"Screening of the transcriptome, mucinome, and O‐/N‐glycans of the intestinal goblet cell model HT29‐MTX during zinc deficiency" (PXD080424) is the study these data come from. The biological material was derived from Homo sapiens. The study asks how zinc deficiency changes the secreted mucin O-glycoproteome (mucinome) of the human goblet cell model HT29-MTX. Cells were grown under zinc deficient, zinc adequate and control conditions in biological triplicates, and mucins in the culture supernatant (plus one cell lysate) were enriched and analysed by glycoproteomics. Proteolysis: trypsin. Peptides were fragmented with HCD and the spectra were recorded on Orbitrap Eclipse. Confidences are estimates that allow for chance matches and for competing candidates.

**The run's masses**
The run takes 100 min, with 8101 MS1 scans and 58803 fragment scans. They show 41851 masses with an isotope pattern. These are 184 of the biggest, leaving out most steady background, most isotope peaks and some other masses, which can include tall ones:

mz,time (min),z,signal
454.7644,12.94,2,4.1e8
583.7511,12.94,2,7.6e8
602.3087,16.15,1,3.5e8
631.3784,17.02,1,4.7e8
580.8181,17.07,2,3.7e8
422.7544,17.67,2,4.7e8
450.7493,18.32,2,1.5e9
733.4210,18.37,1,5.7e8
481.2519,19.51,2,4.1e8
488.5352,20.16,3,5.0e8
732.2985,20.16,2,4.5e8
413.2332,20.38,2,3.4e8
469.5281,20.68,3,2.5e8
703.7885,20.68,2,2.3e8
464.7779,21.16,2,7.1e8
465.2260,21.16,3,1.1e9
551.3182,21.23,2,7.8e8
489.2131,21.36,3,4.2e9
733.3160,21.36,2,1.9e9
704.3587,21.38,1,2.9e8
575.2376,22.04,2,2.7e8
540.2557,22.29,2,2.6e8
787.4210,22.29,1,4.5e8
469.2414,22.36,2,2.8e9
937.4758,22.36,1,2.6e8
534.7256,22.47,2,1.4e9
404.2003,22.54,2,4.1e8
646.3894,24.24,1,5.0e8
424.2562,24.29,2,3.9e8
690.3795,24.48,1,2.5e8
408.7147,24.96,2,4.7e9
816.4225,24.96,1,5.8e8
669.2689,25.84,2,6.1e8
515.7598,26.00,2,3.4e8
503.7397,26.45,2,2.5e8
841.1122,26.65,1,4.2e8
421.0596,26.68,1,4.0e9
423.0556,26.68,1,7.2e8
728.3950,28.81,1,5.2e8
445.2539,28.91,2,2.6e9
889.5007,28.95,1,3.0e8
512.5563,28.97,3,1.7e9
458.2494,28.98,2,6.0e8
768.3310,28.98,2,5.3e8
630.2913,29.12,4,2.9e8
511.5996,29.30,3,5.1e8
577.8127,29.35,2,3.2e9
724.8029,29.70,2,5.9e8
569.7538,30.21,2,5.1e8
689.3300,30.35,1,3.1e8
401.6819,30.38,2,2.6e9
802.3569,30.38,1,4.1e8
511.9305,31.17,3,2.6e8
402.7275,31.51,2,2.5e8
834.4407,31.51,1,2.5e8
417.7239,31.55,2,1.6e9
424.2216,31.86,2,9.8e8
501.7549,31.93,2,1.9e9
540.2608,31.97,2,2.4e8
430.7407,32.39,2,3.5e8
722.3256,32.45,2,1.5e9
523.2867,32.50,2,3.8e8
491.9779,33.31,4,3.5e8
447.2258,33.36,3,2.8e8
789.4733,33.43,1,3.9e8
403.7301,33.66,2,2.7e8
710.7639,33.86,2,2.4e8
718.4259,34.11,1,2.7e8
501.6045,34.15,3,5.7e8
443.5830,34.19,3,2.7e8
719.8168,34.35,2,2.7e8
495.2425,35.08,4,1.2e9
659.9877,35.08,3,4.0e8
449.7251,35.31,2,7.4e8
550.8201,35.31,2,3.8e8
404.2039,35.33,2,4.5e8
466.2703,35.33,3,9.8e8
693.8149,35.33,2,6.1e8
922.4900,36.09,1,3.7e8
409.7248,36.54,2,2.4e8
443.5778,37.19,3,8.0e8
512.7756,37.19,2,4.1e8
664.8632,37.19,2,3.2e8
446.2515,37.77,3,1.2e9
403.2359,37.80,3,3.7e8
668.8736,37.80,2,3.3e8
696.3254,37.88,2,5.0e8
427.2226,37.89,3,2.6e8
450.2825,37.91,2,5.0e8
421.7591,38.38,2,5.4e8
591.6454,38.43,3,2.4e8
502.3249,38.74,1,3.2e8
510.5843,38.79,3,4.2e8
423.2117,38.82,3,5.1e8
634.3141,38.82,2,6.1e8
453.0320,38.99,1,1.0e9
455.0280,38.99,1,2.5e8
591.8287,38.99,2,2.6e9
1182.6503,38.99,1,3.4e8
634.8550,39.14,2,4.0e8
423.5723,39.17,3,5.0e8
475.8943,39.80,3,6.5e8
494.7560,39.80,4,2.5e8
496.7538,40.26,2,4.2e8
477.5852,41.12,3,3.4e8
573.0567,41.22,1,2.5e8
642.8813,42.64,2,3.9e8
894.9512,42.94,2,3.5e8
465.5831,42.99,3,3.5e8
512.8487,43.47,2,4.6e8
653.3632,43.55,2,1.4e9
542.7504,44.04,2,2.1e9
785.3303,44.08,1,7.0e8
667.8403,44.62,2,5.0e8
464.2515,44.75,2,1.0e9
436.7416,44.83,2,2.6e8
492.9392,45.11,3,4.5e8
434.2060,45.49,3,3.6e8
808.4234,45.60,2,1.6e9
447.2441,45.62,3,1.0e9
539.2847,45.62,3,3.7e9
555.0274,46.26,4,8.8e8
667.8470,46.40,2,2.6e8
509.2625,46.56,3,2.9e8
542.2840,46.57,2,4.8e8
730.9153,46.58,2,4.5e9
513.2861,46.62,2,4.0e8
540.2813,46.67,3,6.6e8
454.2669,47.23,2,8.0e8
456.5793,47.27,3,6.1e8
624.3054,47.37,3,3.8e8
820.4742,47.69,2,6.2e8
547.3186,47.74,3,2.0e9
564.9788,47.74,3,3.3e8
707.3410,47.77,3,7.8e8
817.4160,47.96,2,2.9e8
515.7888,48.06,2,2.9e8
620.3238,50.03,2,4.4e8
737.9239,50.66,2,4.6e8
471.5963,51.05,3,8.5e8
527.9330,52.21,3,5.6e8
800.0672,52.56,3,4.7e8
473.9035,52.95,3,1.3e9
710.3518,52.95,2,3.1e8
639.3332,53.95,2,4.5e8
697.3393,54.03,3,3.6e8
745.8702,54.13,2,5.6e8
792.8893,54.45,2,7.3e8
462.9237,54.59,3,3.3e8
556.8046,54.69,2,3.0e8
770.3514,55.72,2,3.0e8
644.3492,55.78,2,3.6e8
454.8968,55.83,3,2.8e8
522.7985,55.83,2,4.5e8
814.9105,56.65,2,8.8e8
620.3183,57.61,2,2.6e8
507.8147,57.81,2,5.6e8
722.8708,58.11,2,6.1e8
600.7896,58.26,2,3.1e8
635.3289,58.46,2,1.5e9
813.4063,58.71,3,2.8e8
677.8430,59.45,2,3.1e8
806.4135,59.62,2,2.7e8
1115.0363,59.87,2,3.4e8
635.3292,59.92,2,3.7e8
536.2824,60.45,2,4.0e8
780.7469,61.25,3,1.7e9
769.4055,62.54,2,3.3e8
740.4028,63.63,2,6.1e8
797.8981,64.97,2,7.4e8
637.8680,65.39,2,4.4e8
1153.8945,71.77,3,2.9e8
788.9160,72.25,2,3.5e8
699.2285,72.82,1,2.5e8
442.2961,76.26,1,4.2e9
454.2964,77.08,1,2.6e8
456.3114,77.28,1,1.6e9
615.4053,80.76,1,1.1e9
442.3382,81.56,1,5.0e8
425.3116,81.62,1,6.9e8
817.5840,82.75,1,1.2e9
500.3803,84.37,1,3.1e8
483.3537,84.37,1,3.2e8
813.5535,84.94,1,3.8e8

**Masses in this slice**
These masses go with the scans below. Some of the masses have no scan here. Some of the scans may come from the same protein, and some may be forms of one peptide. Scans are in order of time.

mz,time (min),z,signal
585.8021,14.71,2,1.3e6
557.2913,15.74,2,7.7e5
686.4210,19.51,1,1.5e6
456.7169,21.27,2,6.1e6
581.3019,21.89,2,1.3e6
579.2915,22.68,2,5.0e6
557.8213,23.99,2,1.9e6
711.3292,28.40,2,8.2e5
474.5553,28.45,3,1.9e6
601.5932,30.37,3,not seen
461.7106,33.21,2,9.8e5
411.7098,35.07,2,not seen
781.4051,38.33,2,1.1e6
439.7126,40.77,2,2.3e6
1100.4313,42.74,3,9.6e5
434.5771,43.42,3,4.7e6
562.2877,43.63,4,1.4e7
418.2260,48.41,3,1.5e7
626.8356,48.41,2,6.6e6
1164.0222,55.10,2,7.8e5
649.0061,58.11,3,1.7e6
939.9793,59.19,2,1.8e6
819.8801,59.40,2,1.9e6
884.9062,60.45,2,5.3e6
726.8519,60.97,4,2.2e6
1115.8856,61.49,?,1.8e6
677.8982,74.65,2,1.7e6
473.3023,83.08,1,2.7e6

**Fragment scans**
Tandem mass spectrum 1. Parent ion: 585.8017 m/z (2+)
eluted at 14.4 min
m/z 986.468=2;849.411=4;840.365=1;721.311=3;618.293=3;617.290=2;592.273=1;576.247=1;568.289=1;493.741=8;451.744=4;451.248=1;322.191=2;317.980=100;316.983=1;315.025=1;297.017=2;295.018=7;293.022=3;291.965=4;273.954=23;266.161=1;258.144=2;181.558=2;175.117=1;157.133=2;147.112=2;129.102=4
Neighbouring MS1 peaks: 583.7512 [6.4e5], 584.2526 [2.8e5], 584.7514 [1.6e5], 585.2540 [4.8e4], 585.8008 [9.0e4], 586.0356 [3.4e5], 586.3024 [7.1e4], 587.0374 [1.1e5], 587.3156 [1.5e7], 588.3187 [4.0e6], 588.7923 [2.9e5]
Possible identities:
1. AIHKEGC[+57.0215]VEK (0.90)
Protein: CD63 antigen (CD63, P08962)
Identified fragments: {"y1": 147.112, "y5": 592.273, "y6": 721.311, "y7": 849.411, "y8": 986.468, "y8++": 493.741, "b3": 322.191, "y1-H2O": 129.102, "y2-H2O": 258.144, "a2": 157.133}

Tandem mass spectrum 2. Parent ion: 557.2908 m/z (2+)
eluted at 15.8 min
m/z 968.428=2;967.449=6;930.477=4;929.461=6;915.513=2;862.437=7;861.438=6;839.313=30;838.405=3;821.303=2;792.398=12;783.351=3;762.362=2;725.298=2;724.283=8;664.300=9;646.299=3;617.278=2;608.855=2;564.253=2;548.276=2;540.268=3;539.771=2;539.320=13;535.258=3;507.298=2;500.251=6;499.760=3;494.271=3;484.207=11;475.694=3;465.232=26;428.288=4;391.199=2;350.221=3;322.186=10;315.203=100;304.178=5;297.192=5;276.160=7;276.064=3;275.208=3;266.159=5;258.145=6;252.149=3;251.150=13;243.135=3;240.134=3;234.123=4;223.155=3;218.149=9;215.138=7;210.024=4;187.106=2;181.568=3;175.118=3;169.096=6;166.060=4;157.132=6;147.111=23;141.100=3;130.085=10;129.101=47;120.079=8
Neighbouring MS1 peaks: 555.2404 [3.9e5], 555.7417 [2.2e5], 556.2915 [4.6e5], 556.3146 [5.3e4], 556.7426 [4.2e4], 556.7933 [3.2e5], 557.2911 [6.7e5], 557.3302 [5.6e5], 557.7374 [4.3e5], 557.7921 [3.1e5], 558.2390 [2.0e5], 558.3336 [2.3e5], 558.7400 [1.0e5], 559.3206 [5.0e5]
Relative to scan 1, this peptide measures about 57.02 Da lighter. Recurring here: scan 1's b3 and y1. Moved by the same mass, divided by the ion's charge: scan 1's y5 to 535.258, y6 to 664.300, y7 to 792.398, y8 to 929.461, y8++ to 465.232.
Possible identities:
1. AIHKEGCVEK (0.99)
Protein: CD63 antigen (CD63, P08962)
Identified fragments: {"y1": 147.111, "y2": 276.160, "y5": 535.258, "y6": 664.300, "y7": 792.398, "y8": 929.461, "y8++": 465.232, "b3": 322.186, "b9": 967.449, "y1-NH3": 130.085, "y2-H2O": 258.145, "y6-H2O": 646.299, "b3-H2O": 304.178, "a2": 157.132, "parent-H2O++": 548.276}

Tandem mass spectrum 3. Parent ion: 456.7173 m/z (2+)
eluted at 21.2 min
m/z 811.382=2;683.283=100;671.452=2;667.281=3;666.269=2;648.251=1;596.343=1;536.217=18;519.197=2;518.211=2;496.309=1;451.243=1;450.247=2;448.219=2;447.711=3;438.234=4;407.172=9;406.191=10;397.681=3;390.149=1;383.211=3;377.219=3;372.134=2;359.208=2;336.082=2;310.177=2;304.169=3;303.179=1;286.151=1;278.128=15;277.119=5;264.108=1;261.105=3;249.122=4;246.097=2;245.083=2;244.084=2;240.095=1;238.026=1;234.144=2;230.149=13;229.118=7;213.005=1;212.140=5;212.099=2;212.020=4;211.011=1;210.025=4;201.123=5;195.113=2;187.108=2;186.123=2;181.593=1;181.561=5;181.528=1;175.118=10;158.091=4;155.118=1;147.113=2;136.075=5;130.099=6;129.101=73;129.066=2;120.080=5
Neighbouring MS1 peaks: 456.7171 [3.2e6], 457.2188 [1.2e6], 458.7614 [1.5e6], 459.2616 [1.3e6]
Possible identities:
1. TKFEECR (0.99)
Protein: Ran-specific GTPase-activating protein (RANBP1, P43487)
Identified fragments: {"y1": 175.118, "y2": 278.128, "y3": 407.172, "y4": 536.217, "y5": 683.283, "y6": 811.382, "y6++": 406.191, "b2": 230.149, "b3": 377.219, "y1-NH3": 158.091, "y2-NH3": 261.105, "y3-NH3": 390.149, "y4-H2O": 518.211, "y4-NH3": 519.197, "y6-NH3++": 397.681, "b2-H2O": 212.140, "b3-H2O": 359.208, "parent-H2O++": 447.711, "internal FE-CO": 249.122, "internal FE": 277.119, "immonium F": 120.080}

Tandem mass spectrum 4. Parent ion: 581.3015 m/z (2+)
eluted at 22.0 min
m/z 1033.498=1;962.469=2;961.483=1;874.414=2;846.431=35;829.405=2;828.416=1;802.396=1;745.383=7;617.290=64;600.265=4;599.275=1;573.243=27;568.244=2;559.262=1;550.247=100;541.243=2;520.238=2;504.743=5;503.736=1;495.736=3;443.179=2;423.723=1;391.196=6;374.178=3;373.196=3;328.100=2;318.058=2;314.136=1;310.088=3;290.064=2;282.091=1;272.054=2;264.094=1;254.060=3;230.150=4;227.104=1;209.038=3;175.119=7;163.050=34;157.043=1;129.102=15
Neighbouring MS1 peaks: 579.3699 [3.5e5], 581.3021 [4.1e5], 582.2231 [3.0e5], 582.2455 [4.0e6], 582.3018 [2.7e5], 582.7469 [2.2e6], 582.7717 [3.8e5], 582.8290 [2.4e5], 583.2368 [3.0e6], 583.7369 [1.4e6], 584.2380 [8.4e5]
Possible identities:
1. KAEMLQNEAK (0.60)
Protein: Laminin subunit beta-1 (LAMB1, P07942), if the peptide is right
Identified fragments: {"y8": 962.469, "y9": 1033.498, "y1-H2O": 129.102}

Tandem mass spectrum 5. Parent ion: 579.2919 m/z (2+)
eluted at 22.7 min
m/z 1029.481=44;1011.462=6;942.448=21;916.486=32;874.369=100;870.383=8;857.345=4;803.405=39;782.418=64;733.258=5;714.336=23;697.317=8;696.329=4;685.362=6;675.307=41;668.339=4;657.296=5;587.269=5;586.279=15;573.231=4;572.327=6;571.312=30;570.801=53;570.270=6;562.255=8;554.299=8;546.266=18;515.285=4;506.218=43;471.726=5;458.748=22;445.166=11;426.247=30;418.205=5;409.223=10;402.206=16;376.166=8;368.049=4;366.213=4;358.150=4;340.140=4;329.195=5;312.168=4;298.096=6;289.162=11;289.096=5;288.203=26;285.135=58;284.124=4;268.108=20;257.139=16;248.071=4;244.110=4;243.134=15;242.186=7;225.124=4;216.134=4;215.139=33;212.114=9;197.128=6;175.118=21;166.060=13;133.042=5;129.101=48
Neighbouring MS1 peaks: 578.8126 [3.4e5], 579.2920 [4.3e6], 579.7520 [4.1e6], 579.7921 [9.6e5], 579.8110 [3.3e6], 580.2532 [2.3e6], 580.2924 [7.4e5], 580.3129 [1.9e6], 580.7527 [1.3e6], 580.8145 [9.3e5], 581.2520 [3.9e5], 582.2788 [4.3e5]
Possible identities:
1. KSC[+57.0215]PNPGEIR (0.99)
Protein: Complement decay-accelerating factor (CD55, P08174)
Identified fragments: {"y1": 175.118, "y2": 288.203, "y5": 571.312, "y6": 685.362, "y7": 782.418, "y8": 942.448, "y8++": 471.726, "y9": 1029.481, "b2": 216.134, "b3": 376.166, "b5": 587.269, "b8": 870.383, "y5-NH3": 554.299, "y6-NH3": 668.339, "y9-H2O": 1011.462, "b3-H2O": 358.150, "internal PGE": 284.124, "immonium C(cam)": 133.042}
Likely interfering peptide: FHC[+57.0215]QC[+57.0215]PPGR, charge 2, m/z 579.75; its peaks: b2 285.135, y3 329.195, y4 426.247, b3 445.166, y5 586.279, y6 714.336, b5 733.258, y7 874.369

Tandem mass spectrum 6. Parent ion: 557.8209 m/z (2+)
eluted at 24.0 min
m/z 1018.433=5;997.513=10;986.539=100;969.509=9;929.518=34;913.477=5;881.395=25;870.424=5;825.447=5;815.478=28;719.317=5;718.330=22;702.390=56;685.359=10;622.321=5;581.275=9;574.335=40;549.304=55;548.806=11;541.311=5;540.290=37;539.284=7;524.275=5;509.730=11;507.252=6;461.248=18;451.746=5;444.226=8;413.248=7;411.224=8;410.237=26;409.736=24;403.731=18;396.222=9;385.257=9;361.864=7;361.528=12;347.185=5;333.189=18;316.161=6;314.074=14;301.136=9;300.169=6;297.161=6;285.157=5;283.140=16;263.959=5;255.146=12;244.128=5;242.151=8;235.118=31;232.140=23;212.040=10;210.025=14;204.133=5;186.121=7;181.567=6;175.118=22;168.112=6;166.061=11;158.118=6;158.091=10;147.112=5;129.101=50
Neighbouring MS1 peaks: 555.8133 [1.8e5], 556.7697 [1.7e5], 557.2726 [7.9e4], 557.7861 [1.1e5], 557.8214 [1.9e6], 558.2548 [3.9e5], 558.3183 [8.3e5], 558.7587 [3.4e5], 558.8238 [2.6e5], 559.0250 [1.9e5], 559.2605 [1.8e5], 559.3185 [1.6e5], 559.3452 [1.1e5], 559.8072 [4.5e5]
Possible identities:
1. KGNLQLQGTR (0.99)
Protein: Chondroitin sulfate proteoglycan 4 (CSPG4, Q6UVK1)
Identified fragments: {"y1": 175.118, "y3": 333.189, "y4": 461.248, "y5": 574.335, "y6": 702.390, "y7": 815.478, "y8": 929.518, "y9": 986.539, "b2": 186.121, "b3": 300.169, "b4": 413.248, "b5": 541.311, "y1-NH3": 158.091, "y3-NH3": 316.161, "y4-NH3": 444.226, "y6-NH3": 685.359, "y9-NH3": 969.509, "b2-H2O": 168.112, "b3-NH3": 283.140, "b4-NH3": 396.222, "b5-NH3": 524.275, "a4": 385.257, "parent-H2O++": 548.806, "parent-NH3++": 549.304, "internal LQ": 242.151, "internal GNL": 285.157}

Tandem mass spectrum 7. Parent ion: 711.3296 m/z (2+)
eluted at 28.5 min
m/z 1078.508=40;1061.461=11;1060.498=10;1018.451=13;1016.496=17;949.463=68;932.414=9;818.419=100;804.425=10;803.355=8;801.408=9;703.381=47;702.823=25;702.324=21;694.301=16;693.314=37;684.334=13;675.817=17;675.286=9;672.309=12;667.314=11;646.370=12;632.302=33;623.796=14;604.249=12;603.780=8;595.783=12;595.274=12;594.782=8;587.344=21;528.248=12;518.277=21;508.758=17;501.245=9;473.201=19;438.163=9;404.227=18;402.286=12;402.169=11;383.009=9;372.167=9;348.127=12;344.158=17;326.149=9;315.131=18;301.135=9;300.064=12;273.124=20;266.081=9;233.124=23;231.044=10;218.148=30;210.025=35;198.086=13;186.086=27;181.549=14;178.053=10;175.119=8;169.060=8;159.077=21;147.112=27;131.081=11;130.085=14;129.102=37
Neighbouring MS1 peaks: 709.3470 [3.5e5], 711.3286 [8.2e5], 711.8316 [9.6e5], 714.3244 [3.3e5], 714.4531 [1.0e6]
Possible identities:
1. ASGQEMN[+0.9840]GKNWAK (0.99)
Protein: Tubulin polymerization-promoting protein family member 3 (TPPP3, Q9BW30)
Identified fragments: {"y1": 147.112, "y2": 218.148, "y3": 404.227, "y4": 518.277, "y5": 646.370, "y6": 703.381, "y7": 818.419, "y8": 949.463, "y9": 1078.508, "y10++": 603.780, "y11++": 632.302, "y12++": 675.817, "b2": 159.077, "b4": 344.158, "b5": 473.201, "b6": 604.249, "y1-H2O": 129.102, "y1-NH3": 130.085, "y4-NH3": 501.245, "y8-NH3": 932.414, "y9-H2O": 1060.498, "y9-NH3": 1061.461, "y10-H2O++": 594.782, "y10-NH3++": 595.274, "b3-H2O": 198.086, "b4-H2O": 326.149, "a2": 131.081, "parent-H2O++": 702.324, "parent-NH3++": 702.823, "internal GQ": 186.086, "internal GQE": 315.131, "internal NWA": 372.167}

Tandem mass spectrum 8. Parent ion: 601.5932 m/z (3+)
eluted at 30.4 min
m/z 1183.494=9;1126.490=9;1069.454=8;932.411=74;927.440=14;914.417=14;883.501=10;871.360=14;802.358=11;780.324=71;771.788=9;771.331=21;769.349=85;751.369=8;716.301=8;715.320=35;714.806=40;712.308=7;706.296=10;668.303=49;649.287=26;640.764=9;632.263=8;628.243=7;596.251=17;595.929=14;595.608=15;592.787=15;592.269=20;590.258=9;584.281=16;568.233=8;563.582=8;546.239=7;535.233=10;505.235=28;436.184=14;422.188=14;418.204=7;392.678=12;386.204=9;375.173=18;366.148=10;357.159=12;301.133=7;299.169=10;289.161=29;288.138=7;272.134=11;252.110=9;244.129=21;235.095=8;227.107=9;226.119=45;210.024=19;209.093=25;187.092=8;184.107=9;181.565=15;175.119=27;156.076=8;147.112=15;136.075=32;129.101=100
Possible identities:
1. DKMMNGGHYTYSENR (0.99)
Protein: Parkinson disease protein 7 (PARK7, Q99497)
Identified fragments: {"y1": 175.119, "y2": 289.161, "y3": 418.204, "y4": 505.235, "y5": 668.303, "y6": 769.349, "y7": 932.411, "y8": 1069.454, "y8++": 535.233, "y9": 1126.490, "y10": 1183.494, "y10++": 592.269, "y11++": 649.287, "y12++": 714.806, "y13++": 780.324, "b2": 244.129, "b3": 375.173, "b8": 871.360, "b8++": 436.184, "b10++": 568.233, "y2-NH3": 272.134, "y7-H2O": 914.417, "y12-NH3++": 706.296, "y13-H2O++": 771.331, "b2-H2O": 226.119, "b2-NH3": 227.107, "b3-H2O": 357.159, "b11-H2O++": 640.764, "internal GGH": 252.110, "immonium Y": 136.075}

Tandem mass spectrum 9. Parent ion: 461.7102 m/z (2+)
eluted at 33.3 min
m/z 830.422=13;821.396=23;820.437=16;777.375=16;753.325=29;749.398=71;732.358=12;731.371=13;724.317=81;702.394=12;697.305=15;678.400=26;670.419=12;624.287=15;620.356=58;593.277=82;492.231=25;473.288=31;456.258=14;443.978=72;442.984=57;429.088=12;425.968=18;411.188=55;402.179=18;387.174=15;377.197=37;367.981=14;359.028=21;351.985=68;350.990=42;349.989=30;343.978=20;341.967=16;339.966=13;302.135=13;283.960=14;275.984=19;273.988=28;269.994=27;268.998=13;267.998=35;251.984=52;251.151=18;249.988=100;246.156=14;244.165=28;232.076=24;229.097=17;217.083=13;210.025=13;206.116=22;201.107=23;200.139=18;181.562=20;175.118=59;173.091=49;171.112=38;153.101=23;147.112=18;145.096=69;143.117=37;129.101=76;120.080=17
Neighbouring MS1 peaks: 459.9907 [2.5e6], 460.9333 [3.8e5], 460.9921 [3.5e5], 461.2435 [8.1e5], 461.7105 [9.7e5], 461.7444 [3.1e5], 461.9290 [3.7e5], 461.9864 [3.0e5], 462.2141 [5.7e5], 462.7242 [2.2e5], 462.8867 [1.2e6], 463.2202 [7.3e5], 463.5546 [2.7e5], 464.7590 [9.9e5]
Possible identities:
1. TPMTDVCR (0.99)
Protein: Laminin subunit beta-1 (LAMB1, P07942)
Identified fragments: {"y1": 175.118, "y3": 377.197, "y4": 492.231, "y5": 593.277, "y6": 724.317, "y7++": 411.188, "y7-H2O++": 402.179, "a2": 171.112}

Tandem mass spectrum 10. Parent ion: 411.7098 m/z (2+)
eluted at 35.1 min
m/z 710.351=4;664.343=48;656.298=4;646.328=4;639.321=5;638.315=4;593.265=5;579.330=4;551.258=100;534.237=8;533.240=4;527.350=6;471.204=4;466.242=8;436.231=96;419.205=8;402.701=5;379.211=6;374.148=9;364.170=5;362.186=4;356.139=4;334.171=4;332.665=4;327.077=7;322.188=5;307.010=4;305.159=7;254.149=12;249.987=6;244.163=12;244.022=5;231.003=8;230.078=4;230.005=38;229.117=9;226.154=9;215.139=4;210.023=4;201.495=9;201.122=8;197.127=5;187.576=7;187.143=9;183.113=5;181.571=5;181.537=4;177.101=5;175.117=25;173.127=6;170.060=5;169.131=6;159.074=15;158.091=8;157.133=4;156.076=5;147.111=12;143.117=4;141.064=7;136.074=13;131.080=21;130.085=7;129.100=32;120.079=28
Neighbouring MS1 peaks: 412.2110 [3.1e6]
Possible identities:
1. GTLDGGFR (0.99)
Protein: Chondroitin sulfate proteoglycan 4 (CSPG4, Q6UVK1)
Identified fragments: {"y1": 175.117, "y2": 322.188, "y3": 379.211, "y4": 436.231, "y5": 551.258, "y6": 664.343, "b2": 159.074, "y1-NH3": 158.091, "y2-NH3": 305.159, "y3-NH3": 362.186, "y4-NH3": 419.205, "y5-NH3": 534.237, "y6-H2O": 646.328, "b2-H2O": 141.064, "b3-H2O": 254.149, "a2": 131.080, "a3": 244.163, "parent-H2O++": 402.701, "internal TL-CO": 187.143, "internal TL-H2O": 197.127, "internal LD-CO": 201.122, "internal TL": 215.139, "internal LD": 229.117, "internal DGG": 230.078, "immonium F": 120.079}

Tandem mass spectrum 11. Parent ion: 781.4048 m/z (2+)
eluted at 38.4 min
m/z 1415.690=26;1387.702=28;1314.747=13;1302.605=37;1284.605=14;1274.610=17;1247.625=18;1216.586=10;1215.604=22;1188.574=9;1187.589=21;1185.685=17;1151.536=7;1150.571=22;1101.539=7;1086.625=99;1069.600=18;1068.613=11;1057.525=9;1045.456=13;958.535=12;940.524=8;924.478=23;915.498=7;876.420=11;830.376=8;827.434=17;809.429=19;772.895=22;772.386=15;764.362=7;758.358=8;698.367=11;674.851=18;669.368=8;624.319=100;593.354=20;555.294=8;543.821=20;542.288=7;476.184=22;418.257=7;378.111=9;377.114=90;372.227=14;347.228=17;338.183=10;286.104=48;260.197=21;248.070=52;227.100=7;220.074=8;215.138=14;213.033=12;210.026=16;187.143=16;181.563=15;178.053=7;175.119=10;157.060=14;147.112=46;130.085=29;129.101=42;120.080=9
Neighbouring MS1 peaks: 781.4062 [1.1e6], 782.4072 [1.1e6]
Possible identities:
1. SC[+57.0215]EVPTRLNSASLK (0.99)
Protein: Complement decay-accelerating factor (CD55, P08174)
Identified fragments: {"y1": 147.112, "y2": 260.197, "y3": 347.228, "y10": 1086.625, "y10++": 543.821, "y11": 1185.685, "y11++": 593.354, "y12": 1314.747, "b2": 248.070, "b3": 377.114, "b4": 476.184, "b7": 830.376, "b9": 1057.525, "b12": 1302.605, "b13": 1415.690, "y1-H2O": 129.101, "y1-NH3": 130.085, "y10-H2O": 1068.613, "y10-NH3": 1069.600, "b12-H2O": 1284.605, "a2": 220.074, "a12": 1274.610, "a13": 1387.702, "parent-H2O++": 772.386, "parent-NH3++": 772.895, "internal PTRLNS": 669.368}

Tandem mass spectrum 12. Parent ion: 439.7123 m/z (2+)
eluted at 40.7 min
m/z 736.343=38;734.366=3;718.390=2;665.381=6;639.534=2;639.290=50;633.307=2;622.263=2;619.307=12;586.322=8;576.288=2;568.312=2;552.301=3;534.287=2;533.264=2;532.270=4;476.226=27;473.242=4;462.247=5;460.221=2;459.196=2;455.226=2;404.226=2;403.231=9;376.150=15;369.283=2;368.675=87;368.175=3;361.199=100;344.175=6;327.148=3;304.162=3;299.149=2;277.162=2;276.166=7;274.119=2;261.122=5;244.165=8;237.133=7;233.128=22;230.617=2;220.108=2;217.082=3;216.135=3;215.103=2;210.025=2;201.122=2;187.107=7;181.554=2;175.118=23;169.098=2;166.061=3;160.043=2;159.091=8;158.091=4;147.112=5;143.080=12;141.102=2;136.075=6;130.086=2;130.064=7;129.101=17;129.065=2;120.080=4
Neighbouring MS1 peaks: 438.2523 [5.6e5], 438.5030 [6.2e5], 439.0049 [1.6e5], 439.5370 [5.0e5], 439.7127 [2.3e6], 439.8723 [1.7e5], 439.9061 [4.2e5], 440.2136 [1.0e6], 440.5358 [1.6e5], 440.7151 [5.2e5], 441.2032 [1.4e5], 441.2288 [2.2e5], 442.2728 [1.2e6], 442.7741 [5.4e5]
Possible identities:
1. AAPYDWR (0.99)
Protein: Phosphatidylcholine-sterol acyltransferase (LCAT, P04180)
Identified fragments: {"y1": 175.118, "y2": 361.199, "y3": 476.226, "y4": 639.290, "y5": 736.343, "y5++": 368.675, "b2": 143.080, "y1-NH3": 158.091, "y2-NH3": 344.175, "y3-NH3": 459.196, "y4-NH3": 622.263, "internal AP-CO": 141.102, "internal AP": 169.098, "internal PY-CO": 233.128, "internal PY": 261.122, "internal PYD": 376.150, "immonium Y": 136.075, "immonium W": 159.091}

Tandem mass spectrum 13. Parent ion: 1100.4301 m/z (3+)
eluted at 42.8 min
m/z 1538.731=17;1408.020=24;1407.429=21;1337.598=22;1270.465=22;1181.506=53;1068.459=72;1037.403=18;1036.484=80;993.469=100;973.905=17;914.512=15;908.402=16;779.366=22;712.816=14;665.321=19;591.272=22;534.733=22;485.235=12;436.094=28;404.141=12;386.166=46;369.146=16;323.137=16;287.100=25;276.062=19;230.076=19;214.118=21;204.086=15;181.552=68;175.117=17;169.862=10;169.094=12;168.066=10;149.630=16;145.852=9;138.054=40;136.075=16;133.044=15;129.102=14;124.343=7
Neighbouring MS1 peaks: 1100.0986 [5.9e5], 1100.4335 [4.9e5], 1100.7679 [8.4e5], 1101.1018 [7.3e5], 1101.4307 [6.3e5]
Possible identities:
1. VNDGVC[+57.0215]DC[+57.0215]C[+57.0215]DGTDEYN[+0.9840]SGVIC[+57.0215]ENTC[+57.0215]KEK (0.75)
2. VNDGVC[+57.0215]DC[+57.0215]C[+57.0215]DGTDEYNSGVIC[+57.0215]ENTC[+57.0215]KEK picked at isotope +1 (0.05)
Protein: Glucosidase 2 subunit beta (PRKCSH, P14314), if the peptide is right
Identified fragments, taking the likeliest candidate: {"y5": 665.321, "y6": 779.366, "y7": 908.402, "y8": 1068.459, "y8++": 534.733, "y9": 1181.506, "y9++": 591.272, "y11": 1337.598, "y12++": 712.816, "y16++": 973.905, "y21++": 1270.465, "y23++": 1408.020, "b2": 214.118, "b4": 386.166, "b5": 485.235, "y1-H2O": 129.102, "b4-NH3": 369.146, "internal ND": 230.076, "internal C[+57.0215]D": 276.062, "internal NDG": 287.100, "internal C[+57.0215]DC[+57.0215]": 436.094, "immonium C(cam)": 133.044, "immonium Y": 136.075}

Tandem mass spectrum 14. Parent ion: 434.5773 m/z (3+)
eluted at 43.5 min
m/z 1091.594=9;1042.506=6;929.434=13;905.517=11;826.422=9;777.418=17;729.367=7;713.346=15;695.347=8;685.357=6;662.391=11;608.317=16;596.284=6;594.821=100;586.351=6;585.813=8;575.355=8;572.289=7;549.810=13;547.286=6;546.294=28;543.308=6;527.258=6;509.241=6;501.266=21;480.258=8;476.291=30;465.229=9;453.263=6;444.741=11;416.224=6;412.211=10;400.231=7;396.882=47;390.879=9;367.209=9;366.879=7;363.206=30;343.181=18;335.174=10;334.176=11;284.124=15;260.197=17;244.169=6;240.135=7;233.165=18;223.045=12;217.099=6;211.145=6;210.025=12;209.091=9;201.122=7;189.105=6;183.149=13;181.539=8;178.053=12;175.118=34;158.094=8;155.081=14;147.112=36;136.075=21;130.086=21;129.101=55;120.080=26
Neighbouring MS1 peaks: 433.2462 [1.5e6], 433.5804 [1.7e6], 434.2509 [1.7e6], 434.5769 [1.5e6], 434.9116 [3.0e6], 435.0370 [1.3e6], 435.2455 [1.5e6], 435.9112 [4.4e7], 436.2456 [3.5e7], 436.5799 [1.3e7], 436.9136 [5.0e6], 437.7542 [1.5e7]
Possible identities:
1. IPGEKDSVICLK (0.99)
Protein: Complement decay-accelerating factor (CD55, P08174)
Identified fragments: {"y1": 147.112, "y2": 260.197, "y3": 363.206, "y4": 476.291, "y5": 575.355, "y6": 662.391, "y7": 777.418, "y8": 905.517, "y8++": 453.263, "y10": 1091.594, "y10++": 546.294, "y11++": 594.821, "y11+++": 396.882, "b2": 211.145, "b8": 826.422, "b10": 1042.506, "y1-H2O": 129.101, "y1-NH3": 130.086, "y8-NH3++": 444.741, "y11-H2O++": 585.813, "a2": 183.149, "internal PGE": 284.124}

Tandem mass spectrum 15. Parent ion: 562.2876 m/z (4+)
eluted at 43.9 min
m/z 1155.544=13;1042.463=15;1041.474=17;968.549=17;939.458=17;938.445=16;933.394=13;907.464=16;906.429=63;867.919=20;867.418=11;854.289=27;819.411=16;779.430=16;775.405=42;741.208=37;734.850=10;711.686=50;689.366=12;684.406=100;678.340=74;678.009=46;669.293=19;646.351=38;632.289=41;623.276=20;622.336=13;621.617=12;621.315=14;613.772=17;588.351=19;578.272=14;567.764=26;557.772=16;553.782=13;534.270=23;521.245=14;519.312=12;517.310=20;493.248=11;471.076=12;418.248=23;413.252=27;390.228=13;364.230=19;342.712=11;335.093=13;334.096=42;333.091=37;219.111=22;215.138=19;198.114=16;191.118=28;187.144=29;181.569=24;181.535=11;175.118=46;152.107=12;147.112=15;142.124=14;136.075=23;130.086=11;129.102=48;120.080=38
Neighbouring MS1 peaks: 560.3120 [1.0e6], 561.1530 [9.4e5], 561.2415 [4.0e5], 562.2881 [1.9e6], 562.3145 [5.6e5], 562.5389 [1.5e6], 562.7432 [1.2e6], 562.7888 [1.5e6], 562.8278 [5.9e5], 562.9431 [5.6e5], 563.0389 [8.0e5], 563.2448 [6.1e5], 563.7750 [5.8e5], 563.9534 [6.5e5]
Possible identities:
1. LTGIKHELQANCYEEVKDR (0.99)
Protein: Cofilin-1 (CFL1, P23528)
Identified fragments: {"y1": 175.118, "y3": 418.248, "y4": 517.310, "y5": 646.351, "y6": 775.405, "y7": 938.445, "y8": 1041.474, "y8++": 521.245, "y10++": 613.772, "y17+++": 678.009, "y18+++": 711.686, "b2": 215.138, "b7": 779.430, "b7++": 390.228, "b14+++": 534.270, "y11-NH3++": 669.293, "b16-NH3++": 906.429, "a2": 187.144, "immonium Y": 136.075, "y17+++ isotope": 678.340}

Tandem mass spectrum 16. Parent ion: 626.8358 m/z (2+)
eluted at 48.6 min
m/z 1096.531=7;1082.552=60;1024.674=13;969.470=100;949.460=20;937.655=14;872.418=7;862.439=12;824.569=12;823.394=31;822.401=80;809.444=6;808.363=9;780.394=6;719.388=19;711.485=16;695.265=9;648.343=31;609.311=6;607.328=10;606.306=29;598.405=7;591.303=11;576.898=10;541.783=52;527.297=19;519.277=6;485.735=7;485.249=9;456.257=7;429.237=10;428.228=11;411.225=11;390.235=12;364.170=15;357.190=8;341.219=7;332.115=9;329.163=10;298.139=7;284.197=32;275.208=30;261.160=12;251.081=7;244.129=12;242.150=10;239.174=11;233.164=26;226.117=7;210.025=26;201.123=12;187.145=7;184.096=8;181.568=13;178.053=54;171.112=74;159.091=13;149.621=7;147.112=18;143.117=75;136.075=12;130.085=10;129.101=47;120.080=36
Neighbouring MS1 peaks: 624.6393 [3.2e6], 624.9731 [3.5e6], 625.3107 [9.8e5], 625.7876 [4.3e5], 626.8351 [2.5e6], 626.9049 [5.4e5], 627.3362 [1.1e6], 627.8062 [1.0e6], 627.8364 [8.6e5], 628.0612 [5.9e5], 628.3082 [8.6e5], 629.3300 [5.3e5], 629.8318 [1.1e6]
Possible identities:
1. AVLFCLSEDKK (0.99)
Protein: Cofilin-1 (CFL1, P23528)
Identified fragments: {"y1": 147.112, "y2": 275.208, "y3": 390.235, "y4": 519.277, "y5": 606.306, "y6": 719.388, "y7": 822.401, "y8": 969.470, "y9": 1082.552, "y9++": 541.783, "b2": 171.112, "b3": 284.197, "y1-H2O": 129.101, "y1-NH3": 130.085, "a2": 143.117, "internal LS": 201.123, "internal LF-CO": 233.164, "internal DK": 244.129, "internal LF": 261.160, "internal LFC": 364.170, "immonium F": 120.080}

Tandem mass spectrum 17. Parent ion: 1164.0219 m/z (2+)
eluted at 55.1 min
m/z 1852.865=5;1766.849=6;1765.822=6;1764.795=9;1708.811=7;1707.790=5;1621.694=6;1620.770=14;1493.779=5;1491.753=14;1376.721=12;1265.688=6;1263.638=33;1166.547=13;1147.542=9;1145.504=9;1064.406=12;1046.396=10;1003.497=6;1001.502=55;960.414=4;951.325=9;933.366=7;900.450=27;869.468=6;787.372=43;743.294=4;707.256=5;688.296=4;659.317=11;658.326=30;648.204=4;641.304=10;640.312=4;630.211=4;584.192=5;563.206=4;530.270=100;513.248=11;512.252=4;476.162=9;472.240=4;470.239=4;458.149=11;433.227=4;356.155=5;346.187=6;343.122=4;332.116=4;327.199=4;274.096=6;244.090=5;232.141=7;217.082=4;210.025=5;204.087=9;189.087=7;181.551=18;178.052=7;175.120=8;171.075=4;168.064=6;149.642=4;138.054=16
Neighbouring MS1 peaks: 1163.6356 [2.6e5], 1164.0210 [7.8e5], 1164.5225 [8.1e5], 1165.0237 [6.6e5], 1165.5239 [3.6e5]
Possible identities:
1. STDGDSGSEDLVYTIEQPSNGR (0.99)
Protein: Chondroitin sulfate proteoglycan 4 (CSPG4, Q6UVK1)
Identified fragments: {"y1": 175.120, "y2": 232.141, "y3": 346.187, "y5": 530.270, "y6": 658.326, "y7": 787.372, "y8": 900.450, "y9": 1001.502, "y11": 1263.638, "y12": 1376.721, "y13": 1491.753, "y14": 1620.770, "b2": 189.087, "b5": 476.162, "b8": 707.256, "b10": 951.325, "b11": 1064.406, "y5-H2O": 512.252, "y5-NH3": 513.248, "y6-H2O": 640.312, "y6-NH3": 641.304, "y10-NH3": 1147.542, "b2-H2O": 171.075, "b4-H2O": 343.122, "b5-H2O": 458.149, "b11-H2O": 1046.396, "internal TD": 217.082, "internal PSNG": 356.155, "internal TIEQ": 472.240}

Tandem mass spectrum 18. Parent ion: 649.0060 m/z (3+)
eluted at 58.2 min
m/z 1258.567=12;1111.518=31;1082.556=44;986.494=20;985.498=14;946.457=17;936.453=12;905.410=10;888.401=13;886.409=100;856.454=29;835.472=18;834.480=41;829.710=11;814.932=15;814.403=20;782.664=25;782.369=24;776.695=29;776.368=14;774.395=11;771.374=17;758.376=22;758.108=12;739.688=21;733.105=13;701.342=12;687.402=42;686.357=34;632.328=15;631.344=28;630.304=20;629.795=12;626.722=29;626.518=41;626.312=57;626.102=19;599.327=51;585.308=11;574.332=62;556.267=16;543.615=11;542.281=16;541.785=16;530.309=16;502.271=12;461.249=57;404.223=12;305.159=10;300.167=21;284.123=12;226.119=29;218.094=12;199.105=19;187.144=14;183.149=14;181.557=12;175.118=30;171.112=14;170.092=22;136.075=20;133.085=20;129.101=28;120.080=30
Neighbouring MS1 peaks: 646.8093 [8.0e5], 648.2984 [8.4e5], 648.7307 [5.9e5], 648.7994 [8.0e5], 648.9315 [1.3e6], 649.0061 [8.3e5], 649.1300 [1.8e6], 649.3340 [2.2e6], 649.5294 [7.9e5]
Possible identities:
1. RPTEICADPQFIIGGATR (0.90)
Protein: Calpain-2 catalytic subunit (CAPN2, P17655)
Identified fragments: {"y1": 175.118, "y4": 404.223, "y5": 461.249, "y6": 574.332, "y7": 687.402, "y8": 834.480, "y10++": 530.309, "b7": 771.374, "b8": 886.409, "b10": 1111.518, "b10++": 556.267, "b11": 1258.567, "b11++": 629.795, "internal ADP": 284.123, "immonium F": 120.080}

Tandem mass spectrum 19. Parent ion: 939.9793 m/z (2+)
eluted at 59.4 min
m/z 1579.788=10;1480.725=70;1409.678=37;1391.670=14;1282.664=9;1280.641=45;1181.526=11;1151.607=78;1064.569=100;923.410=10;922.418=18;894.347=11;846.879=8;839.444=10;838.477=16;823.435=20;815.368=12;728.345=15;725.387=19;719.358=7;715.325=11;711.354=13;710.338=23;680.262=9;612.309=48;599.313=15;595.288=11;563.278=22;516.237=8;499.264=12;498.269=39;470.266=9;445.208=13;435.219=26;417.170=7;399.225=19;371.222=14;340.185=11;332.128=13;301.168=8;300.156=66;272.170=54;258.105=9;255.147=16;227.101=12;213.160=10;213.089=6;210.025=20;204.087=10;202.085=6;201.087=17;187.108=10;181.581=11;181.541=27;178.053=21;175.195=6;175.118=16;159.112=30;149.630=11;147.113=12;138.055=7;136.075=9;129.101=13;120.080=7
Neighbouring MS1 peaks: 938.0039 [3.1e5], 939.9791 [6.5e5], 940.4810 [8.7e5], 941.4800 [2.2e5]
Possible identities:
1. ADLVAEESPELLNPEPR (0.99)
Protein: Zinc transporter ZIP4 (SLC39A4, Q6P5W5)
Identified fragments: {"y1": 175.118, "y2": 272.170, "y4": 498.269, "y5": 612.309, "y6": 725.387, "y7": 838.477, "y9": 1064.569, "y10": 1151.607, "y11": 1280.641, "y12": 1409.678, "y13": 1480.725, "y14": 1579.788, "b3": 300.156, "b4": 399.225, "b5": 470.266, "b6": 599.313, "b7": 728.345, "b8": 815.368, "y2-NH3": 255.147, "y5-NH3": 595.288, "y12-H2O": 1391.670, "b7-H2O": 710.338, "internal AE": 201.087, "internal LV": 213.160, "internal PE": 227.101, "internal PEL": 340.185}

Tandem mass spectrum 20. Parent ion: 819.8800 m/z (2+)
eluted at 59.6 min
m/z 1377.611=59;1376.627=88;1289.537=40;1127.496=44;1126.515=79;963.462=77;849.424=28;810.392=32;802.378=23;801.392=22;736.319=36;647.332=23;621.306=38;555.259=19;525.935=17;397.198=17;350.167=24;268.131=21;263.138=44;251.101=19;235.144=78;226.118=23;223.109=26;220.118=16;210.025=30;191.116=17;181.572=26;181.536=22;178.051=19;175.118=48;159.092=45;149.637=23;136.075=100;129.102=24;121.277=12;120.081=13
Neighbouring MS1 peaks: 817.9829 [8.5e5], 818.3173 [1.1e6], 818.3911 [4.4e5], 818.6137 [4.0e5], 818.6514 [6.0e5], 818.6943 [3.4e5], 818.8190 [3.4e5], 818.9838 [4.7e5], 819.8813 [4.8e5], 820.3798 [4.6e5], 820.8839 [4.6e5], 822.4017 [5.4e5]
Possible identities:
1. VYSYYNLDETCIR (0.99)
Protein: Complement C3 (C3, Q2UVX4, Bos taurus), a common contaminant
Identified fragments: {"y1": 175.118, "y5": 621.306, "y6": 736.319, "y7": 849.424, "y8": 963.462, "y9": 1126.515, "y11": 1376.627, "b2": 263.138, "b3": 350.167, "y9-NH3++": 555.259, "a2": 235.144, "internal YS": 251.101, "immonium Y": 136.075}

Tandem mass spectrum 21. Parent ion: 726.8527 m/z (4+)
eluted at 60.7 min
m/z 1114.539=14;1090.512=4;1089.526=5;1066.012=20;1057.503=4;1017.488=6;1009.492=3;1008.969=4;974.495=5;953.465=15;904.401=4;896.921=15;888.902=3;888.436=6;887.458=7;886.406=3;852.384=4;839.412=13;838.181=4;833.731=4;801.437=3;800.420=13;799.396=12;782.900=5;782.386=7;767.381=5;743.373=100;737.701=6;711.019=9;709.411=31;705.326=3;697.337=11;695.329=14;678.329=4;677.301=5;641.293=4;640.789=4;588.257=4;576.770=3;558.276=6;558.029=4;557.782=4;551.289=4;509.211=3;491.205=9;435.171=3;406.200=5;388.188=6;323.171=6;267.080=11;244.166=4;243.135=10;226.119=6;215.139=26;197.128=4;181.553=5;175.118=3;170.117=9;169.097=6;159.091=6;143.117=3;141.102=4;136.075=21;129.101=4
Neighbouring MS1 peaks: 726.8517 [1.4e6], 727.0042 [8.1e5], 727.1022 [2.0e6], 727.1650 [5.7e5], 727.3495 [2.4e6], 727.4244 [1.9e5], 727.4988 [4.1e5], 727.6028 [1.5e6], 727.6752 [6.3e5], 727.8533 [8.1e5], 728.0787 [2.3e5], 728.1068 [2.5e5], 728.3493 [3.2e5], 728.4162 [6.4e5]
Possible identities:
1. EIYCPAPPQIDNGIIQGERDHYGYR (0.99)
Protein: Complement decay-accelerating factor (CD55, P08174)
Identified fragments: {"y1": 175.118, "y4": 558.276, "y5": 695.329, "y9++": 576.770, "y10++": 640.789, "y11++": 697.337, "y13++": 782.386, "y14++": 839.412, "y15++": 896.921, "y16++": 953.465, "y17++": 1017.488, "y18++": 1066.012, "y18+++": 711.019, "y19++": 1114.539, "y19+++": 743.373, "y21+++": 799.396, "y22+++": 833.731, "b2": 243.135, "b3": 406.200, "b4": 509.211, "b6": 677.301, "y17-NH3++": 1008.969, "y18-NH3++": 1057.503, "b3-H2O": 388.188, "b4-H2O": 491.205, "b5-H2O": 588.257, "a2": 215.139, "internal PA-CO": 141.102, "internal PA": 169.097, "internal PQ": 226.119, "internal YC": 267.080, "internal PPQ": 323.171, "internal YCPA": 435.171, "immonium Y": 136.075, "y10++ isotope": 641.293}

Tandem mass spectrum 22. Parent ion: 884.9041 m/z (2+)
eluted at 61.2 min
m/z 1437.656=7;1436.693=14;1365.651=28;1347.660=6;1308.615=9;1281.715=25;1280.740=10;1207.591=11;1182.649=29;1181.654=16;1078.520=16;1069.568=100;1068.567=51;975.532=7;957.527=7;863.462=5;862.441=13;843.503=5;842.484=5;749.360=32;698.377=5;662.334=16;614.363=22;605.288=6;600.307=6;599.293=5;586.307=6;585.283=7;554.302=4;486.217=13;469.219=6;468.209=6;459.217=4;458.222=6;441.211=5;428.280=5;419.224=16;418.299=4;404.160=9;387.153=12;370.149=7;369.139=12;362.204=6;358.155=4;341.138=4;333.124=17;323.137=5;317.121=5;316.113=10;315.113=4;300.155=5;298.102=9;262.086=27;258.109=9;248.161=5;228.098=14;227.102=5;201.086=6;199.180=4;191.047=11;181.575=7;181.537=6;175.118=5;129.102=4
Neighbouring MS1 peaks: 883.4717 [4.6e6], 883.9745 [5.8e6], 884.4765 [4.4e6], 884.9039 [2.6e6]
Possible identities:
1. SCAAAGTECLISGWGNTK (0.99)
Protein: Trypsin (P00761, Sus scrofa), a common contaminant
Identified fragments: {"y2": 248.161, "y3": 362.204, "y4": 419.224, "y6": 662.334, "y7": 749.360, "y8": 862.441, "y9": 975.532, "y10": 1078.520, "y11": 1207.591, "y12": 1308.615, "y13": 1365.651, "y14": 1436.693, "b2": 191.047, "b3": 262.086, "b4": 333.124, "b5": 404.160, "y1-H2O": 129.102, "y9-H2O": 957.527, "y13-H2O": 1347.660, "b4-H2O": 315.113}

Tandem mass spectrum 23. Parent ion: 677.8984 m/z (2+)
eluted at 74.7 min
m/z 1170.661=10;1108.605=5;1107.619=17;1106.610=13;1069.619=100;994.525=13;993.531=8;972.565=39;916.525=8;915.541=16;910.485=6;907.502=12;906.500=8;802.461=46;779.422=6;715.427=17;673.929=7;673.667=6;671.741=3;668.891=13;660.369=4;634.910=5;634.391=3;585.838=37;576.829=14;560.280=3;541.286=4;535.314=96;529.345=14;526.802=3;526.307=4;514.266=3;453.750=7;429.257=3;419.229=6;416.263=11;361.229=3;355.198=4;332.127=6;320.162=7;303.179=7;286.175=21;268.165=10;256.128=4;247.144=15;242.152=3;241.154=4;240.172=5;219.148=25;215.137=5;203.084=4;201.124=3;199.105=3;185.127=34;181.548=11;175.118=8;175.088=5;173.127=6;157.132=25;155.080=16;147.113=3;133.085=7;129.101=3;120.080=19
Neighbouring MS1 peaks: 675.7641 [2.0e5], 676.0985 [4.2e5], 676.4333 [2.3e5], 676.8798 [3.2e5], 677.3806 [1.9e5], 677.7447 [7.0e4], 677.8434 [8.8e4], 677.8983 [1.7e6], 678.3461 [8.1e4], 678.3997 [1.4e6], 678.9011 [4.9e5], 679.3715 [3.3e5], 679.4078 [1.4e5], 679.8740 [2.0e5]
Possible identities:
1. ALTPGLSWLLQR (0.99)
Protein: Zinc transporter ZIP4 (SLC39A4, Q6P5W5)
Identified fragments: {"y1": 175.118, "y2": 303.179, "y3": 416.263, "y4": 529.345, "y5": 715.427, "y6": 802.461, "y7": 915.541, "y8": 972.565, "y9": 1069.619, "y9++": 535.314, "y10": 1170.661, "y10++": 585.838, "b2": 185.127, "b3": 286.175, "y9-H2O++": 526.307, "y9-NH3++": 526.802, "y10-H2O++": 576.829, "b3-H2O": 268.165, "a2": 157.132, "parent-H2O++": 668.891, "internal PG": 155.080, "internal LS-CO": 173.127, "internal LS": 201.124, "internal LT": 215.137, "internal LQ": 242.152, "internal TPG": 256.128, "internal PGLS": 355.198}

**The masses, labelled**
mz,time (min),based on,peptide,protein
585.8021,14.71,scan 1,AIHKEGC[+57.0215]VEK,CD63
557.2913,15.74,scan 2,AIHKEGCVEK,CD63
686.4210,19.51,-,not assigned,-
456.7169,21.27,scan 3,TKFEECR,RANBP1
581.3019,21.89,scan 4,KAEMLQNEAK (uncertain),"LAMB1, if the peptide is right"
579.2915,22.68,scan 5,KSC[+57.0215]PNPGEIR,CD55
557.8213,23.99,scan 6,KGNLQLQGTR,CSPG4
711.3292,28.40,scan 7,ASGQEMN[+0.9840]GKNWAK,TPPP3
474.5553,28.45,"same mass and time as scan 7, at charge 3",ASGQEMN[+0.9840]GKNWAK,TPPP3
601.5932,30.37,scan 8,DKMMNGGHYTYSENR,PARK7
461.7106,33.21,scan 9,TPMTDVCR,LAMB1
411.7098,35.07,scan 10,GTLDGGFR,CSPG4
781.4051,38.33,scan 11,SC[+57.0215]EVPTRLNSASLK,CD55
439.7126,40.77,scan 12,AAPYDWR,LCAT
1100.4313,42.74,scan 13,VNDGVC[+57.0215]DC[+57.0215]C[+57.0215]DGTDEYN[+0.9840]SGVIC[+57.0215]ENTC[+57.0215]KEK (uncertain),"PRKCSH, if the peptide is right"
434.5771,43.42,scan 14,IPGEKDSVICLK,CD55
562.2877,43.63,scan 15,LTGIKHELQANCYEEVKDR,CFL1
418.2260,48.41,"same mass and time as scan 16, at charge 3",AVLFCLSEDKK,CFL1
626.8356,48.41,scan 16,AVLFCLSEDKK,CFL1
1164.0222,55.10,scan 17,STDGDSGSEDLVYTIEQPSNGR,CSPG4
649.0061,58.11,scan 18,RPTEICADPQFIIGGATR,CAPN2
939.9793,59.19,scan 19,ADLVAEESPELLNPEPR,SLC39A4
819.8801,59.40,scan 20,VYSYYNLDETCIR,"C3 of Bos taurus, a contaminant"
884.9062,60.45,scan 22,SCAAAGTECLISGWGNTK,"Trypsin (P00761) of Sus scrofa, a contaminant"
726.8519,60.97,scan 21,EIYCPAPPQIDNGIIQGERDHYGYR,CD55
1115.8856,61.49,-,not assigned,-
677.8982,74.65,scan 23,ALTPGLSWLLQR,SLC39A4
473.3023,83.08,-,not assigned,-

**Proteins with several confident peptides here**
- Scans 5, 11, 14 and 21: 4 peptides of Complement decay-accelerating factor (CD55, P08174). These scans cover residues 72-83, 97-110, 161-170 and 222-246 of its 381 residues.
- Scans 6, 10 and 17: 3 peptides of Chondroitin sulfate proteoglycan 4 (CSPG4, Q6UVK1). These scans cover residues 831-840, 1499-1520 and 1550-1557 of its 2322 residues.
- Scans 15 and 16: 2 peptides of Cofilin-1 (CFL1, P23528). These scans cover residues 35-45 and 128-146 of its 166 residues.
- Scans 19 and 23: 2 peptides of Zinc transporter ZIP4 (SLC39A4, Q6P5W5). These scans cover residues 135-146 and 471-487 of its 647 residues.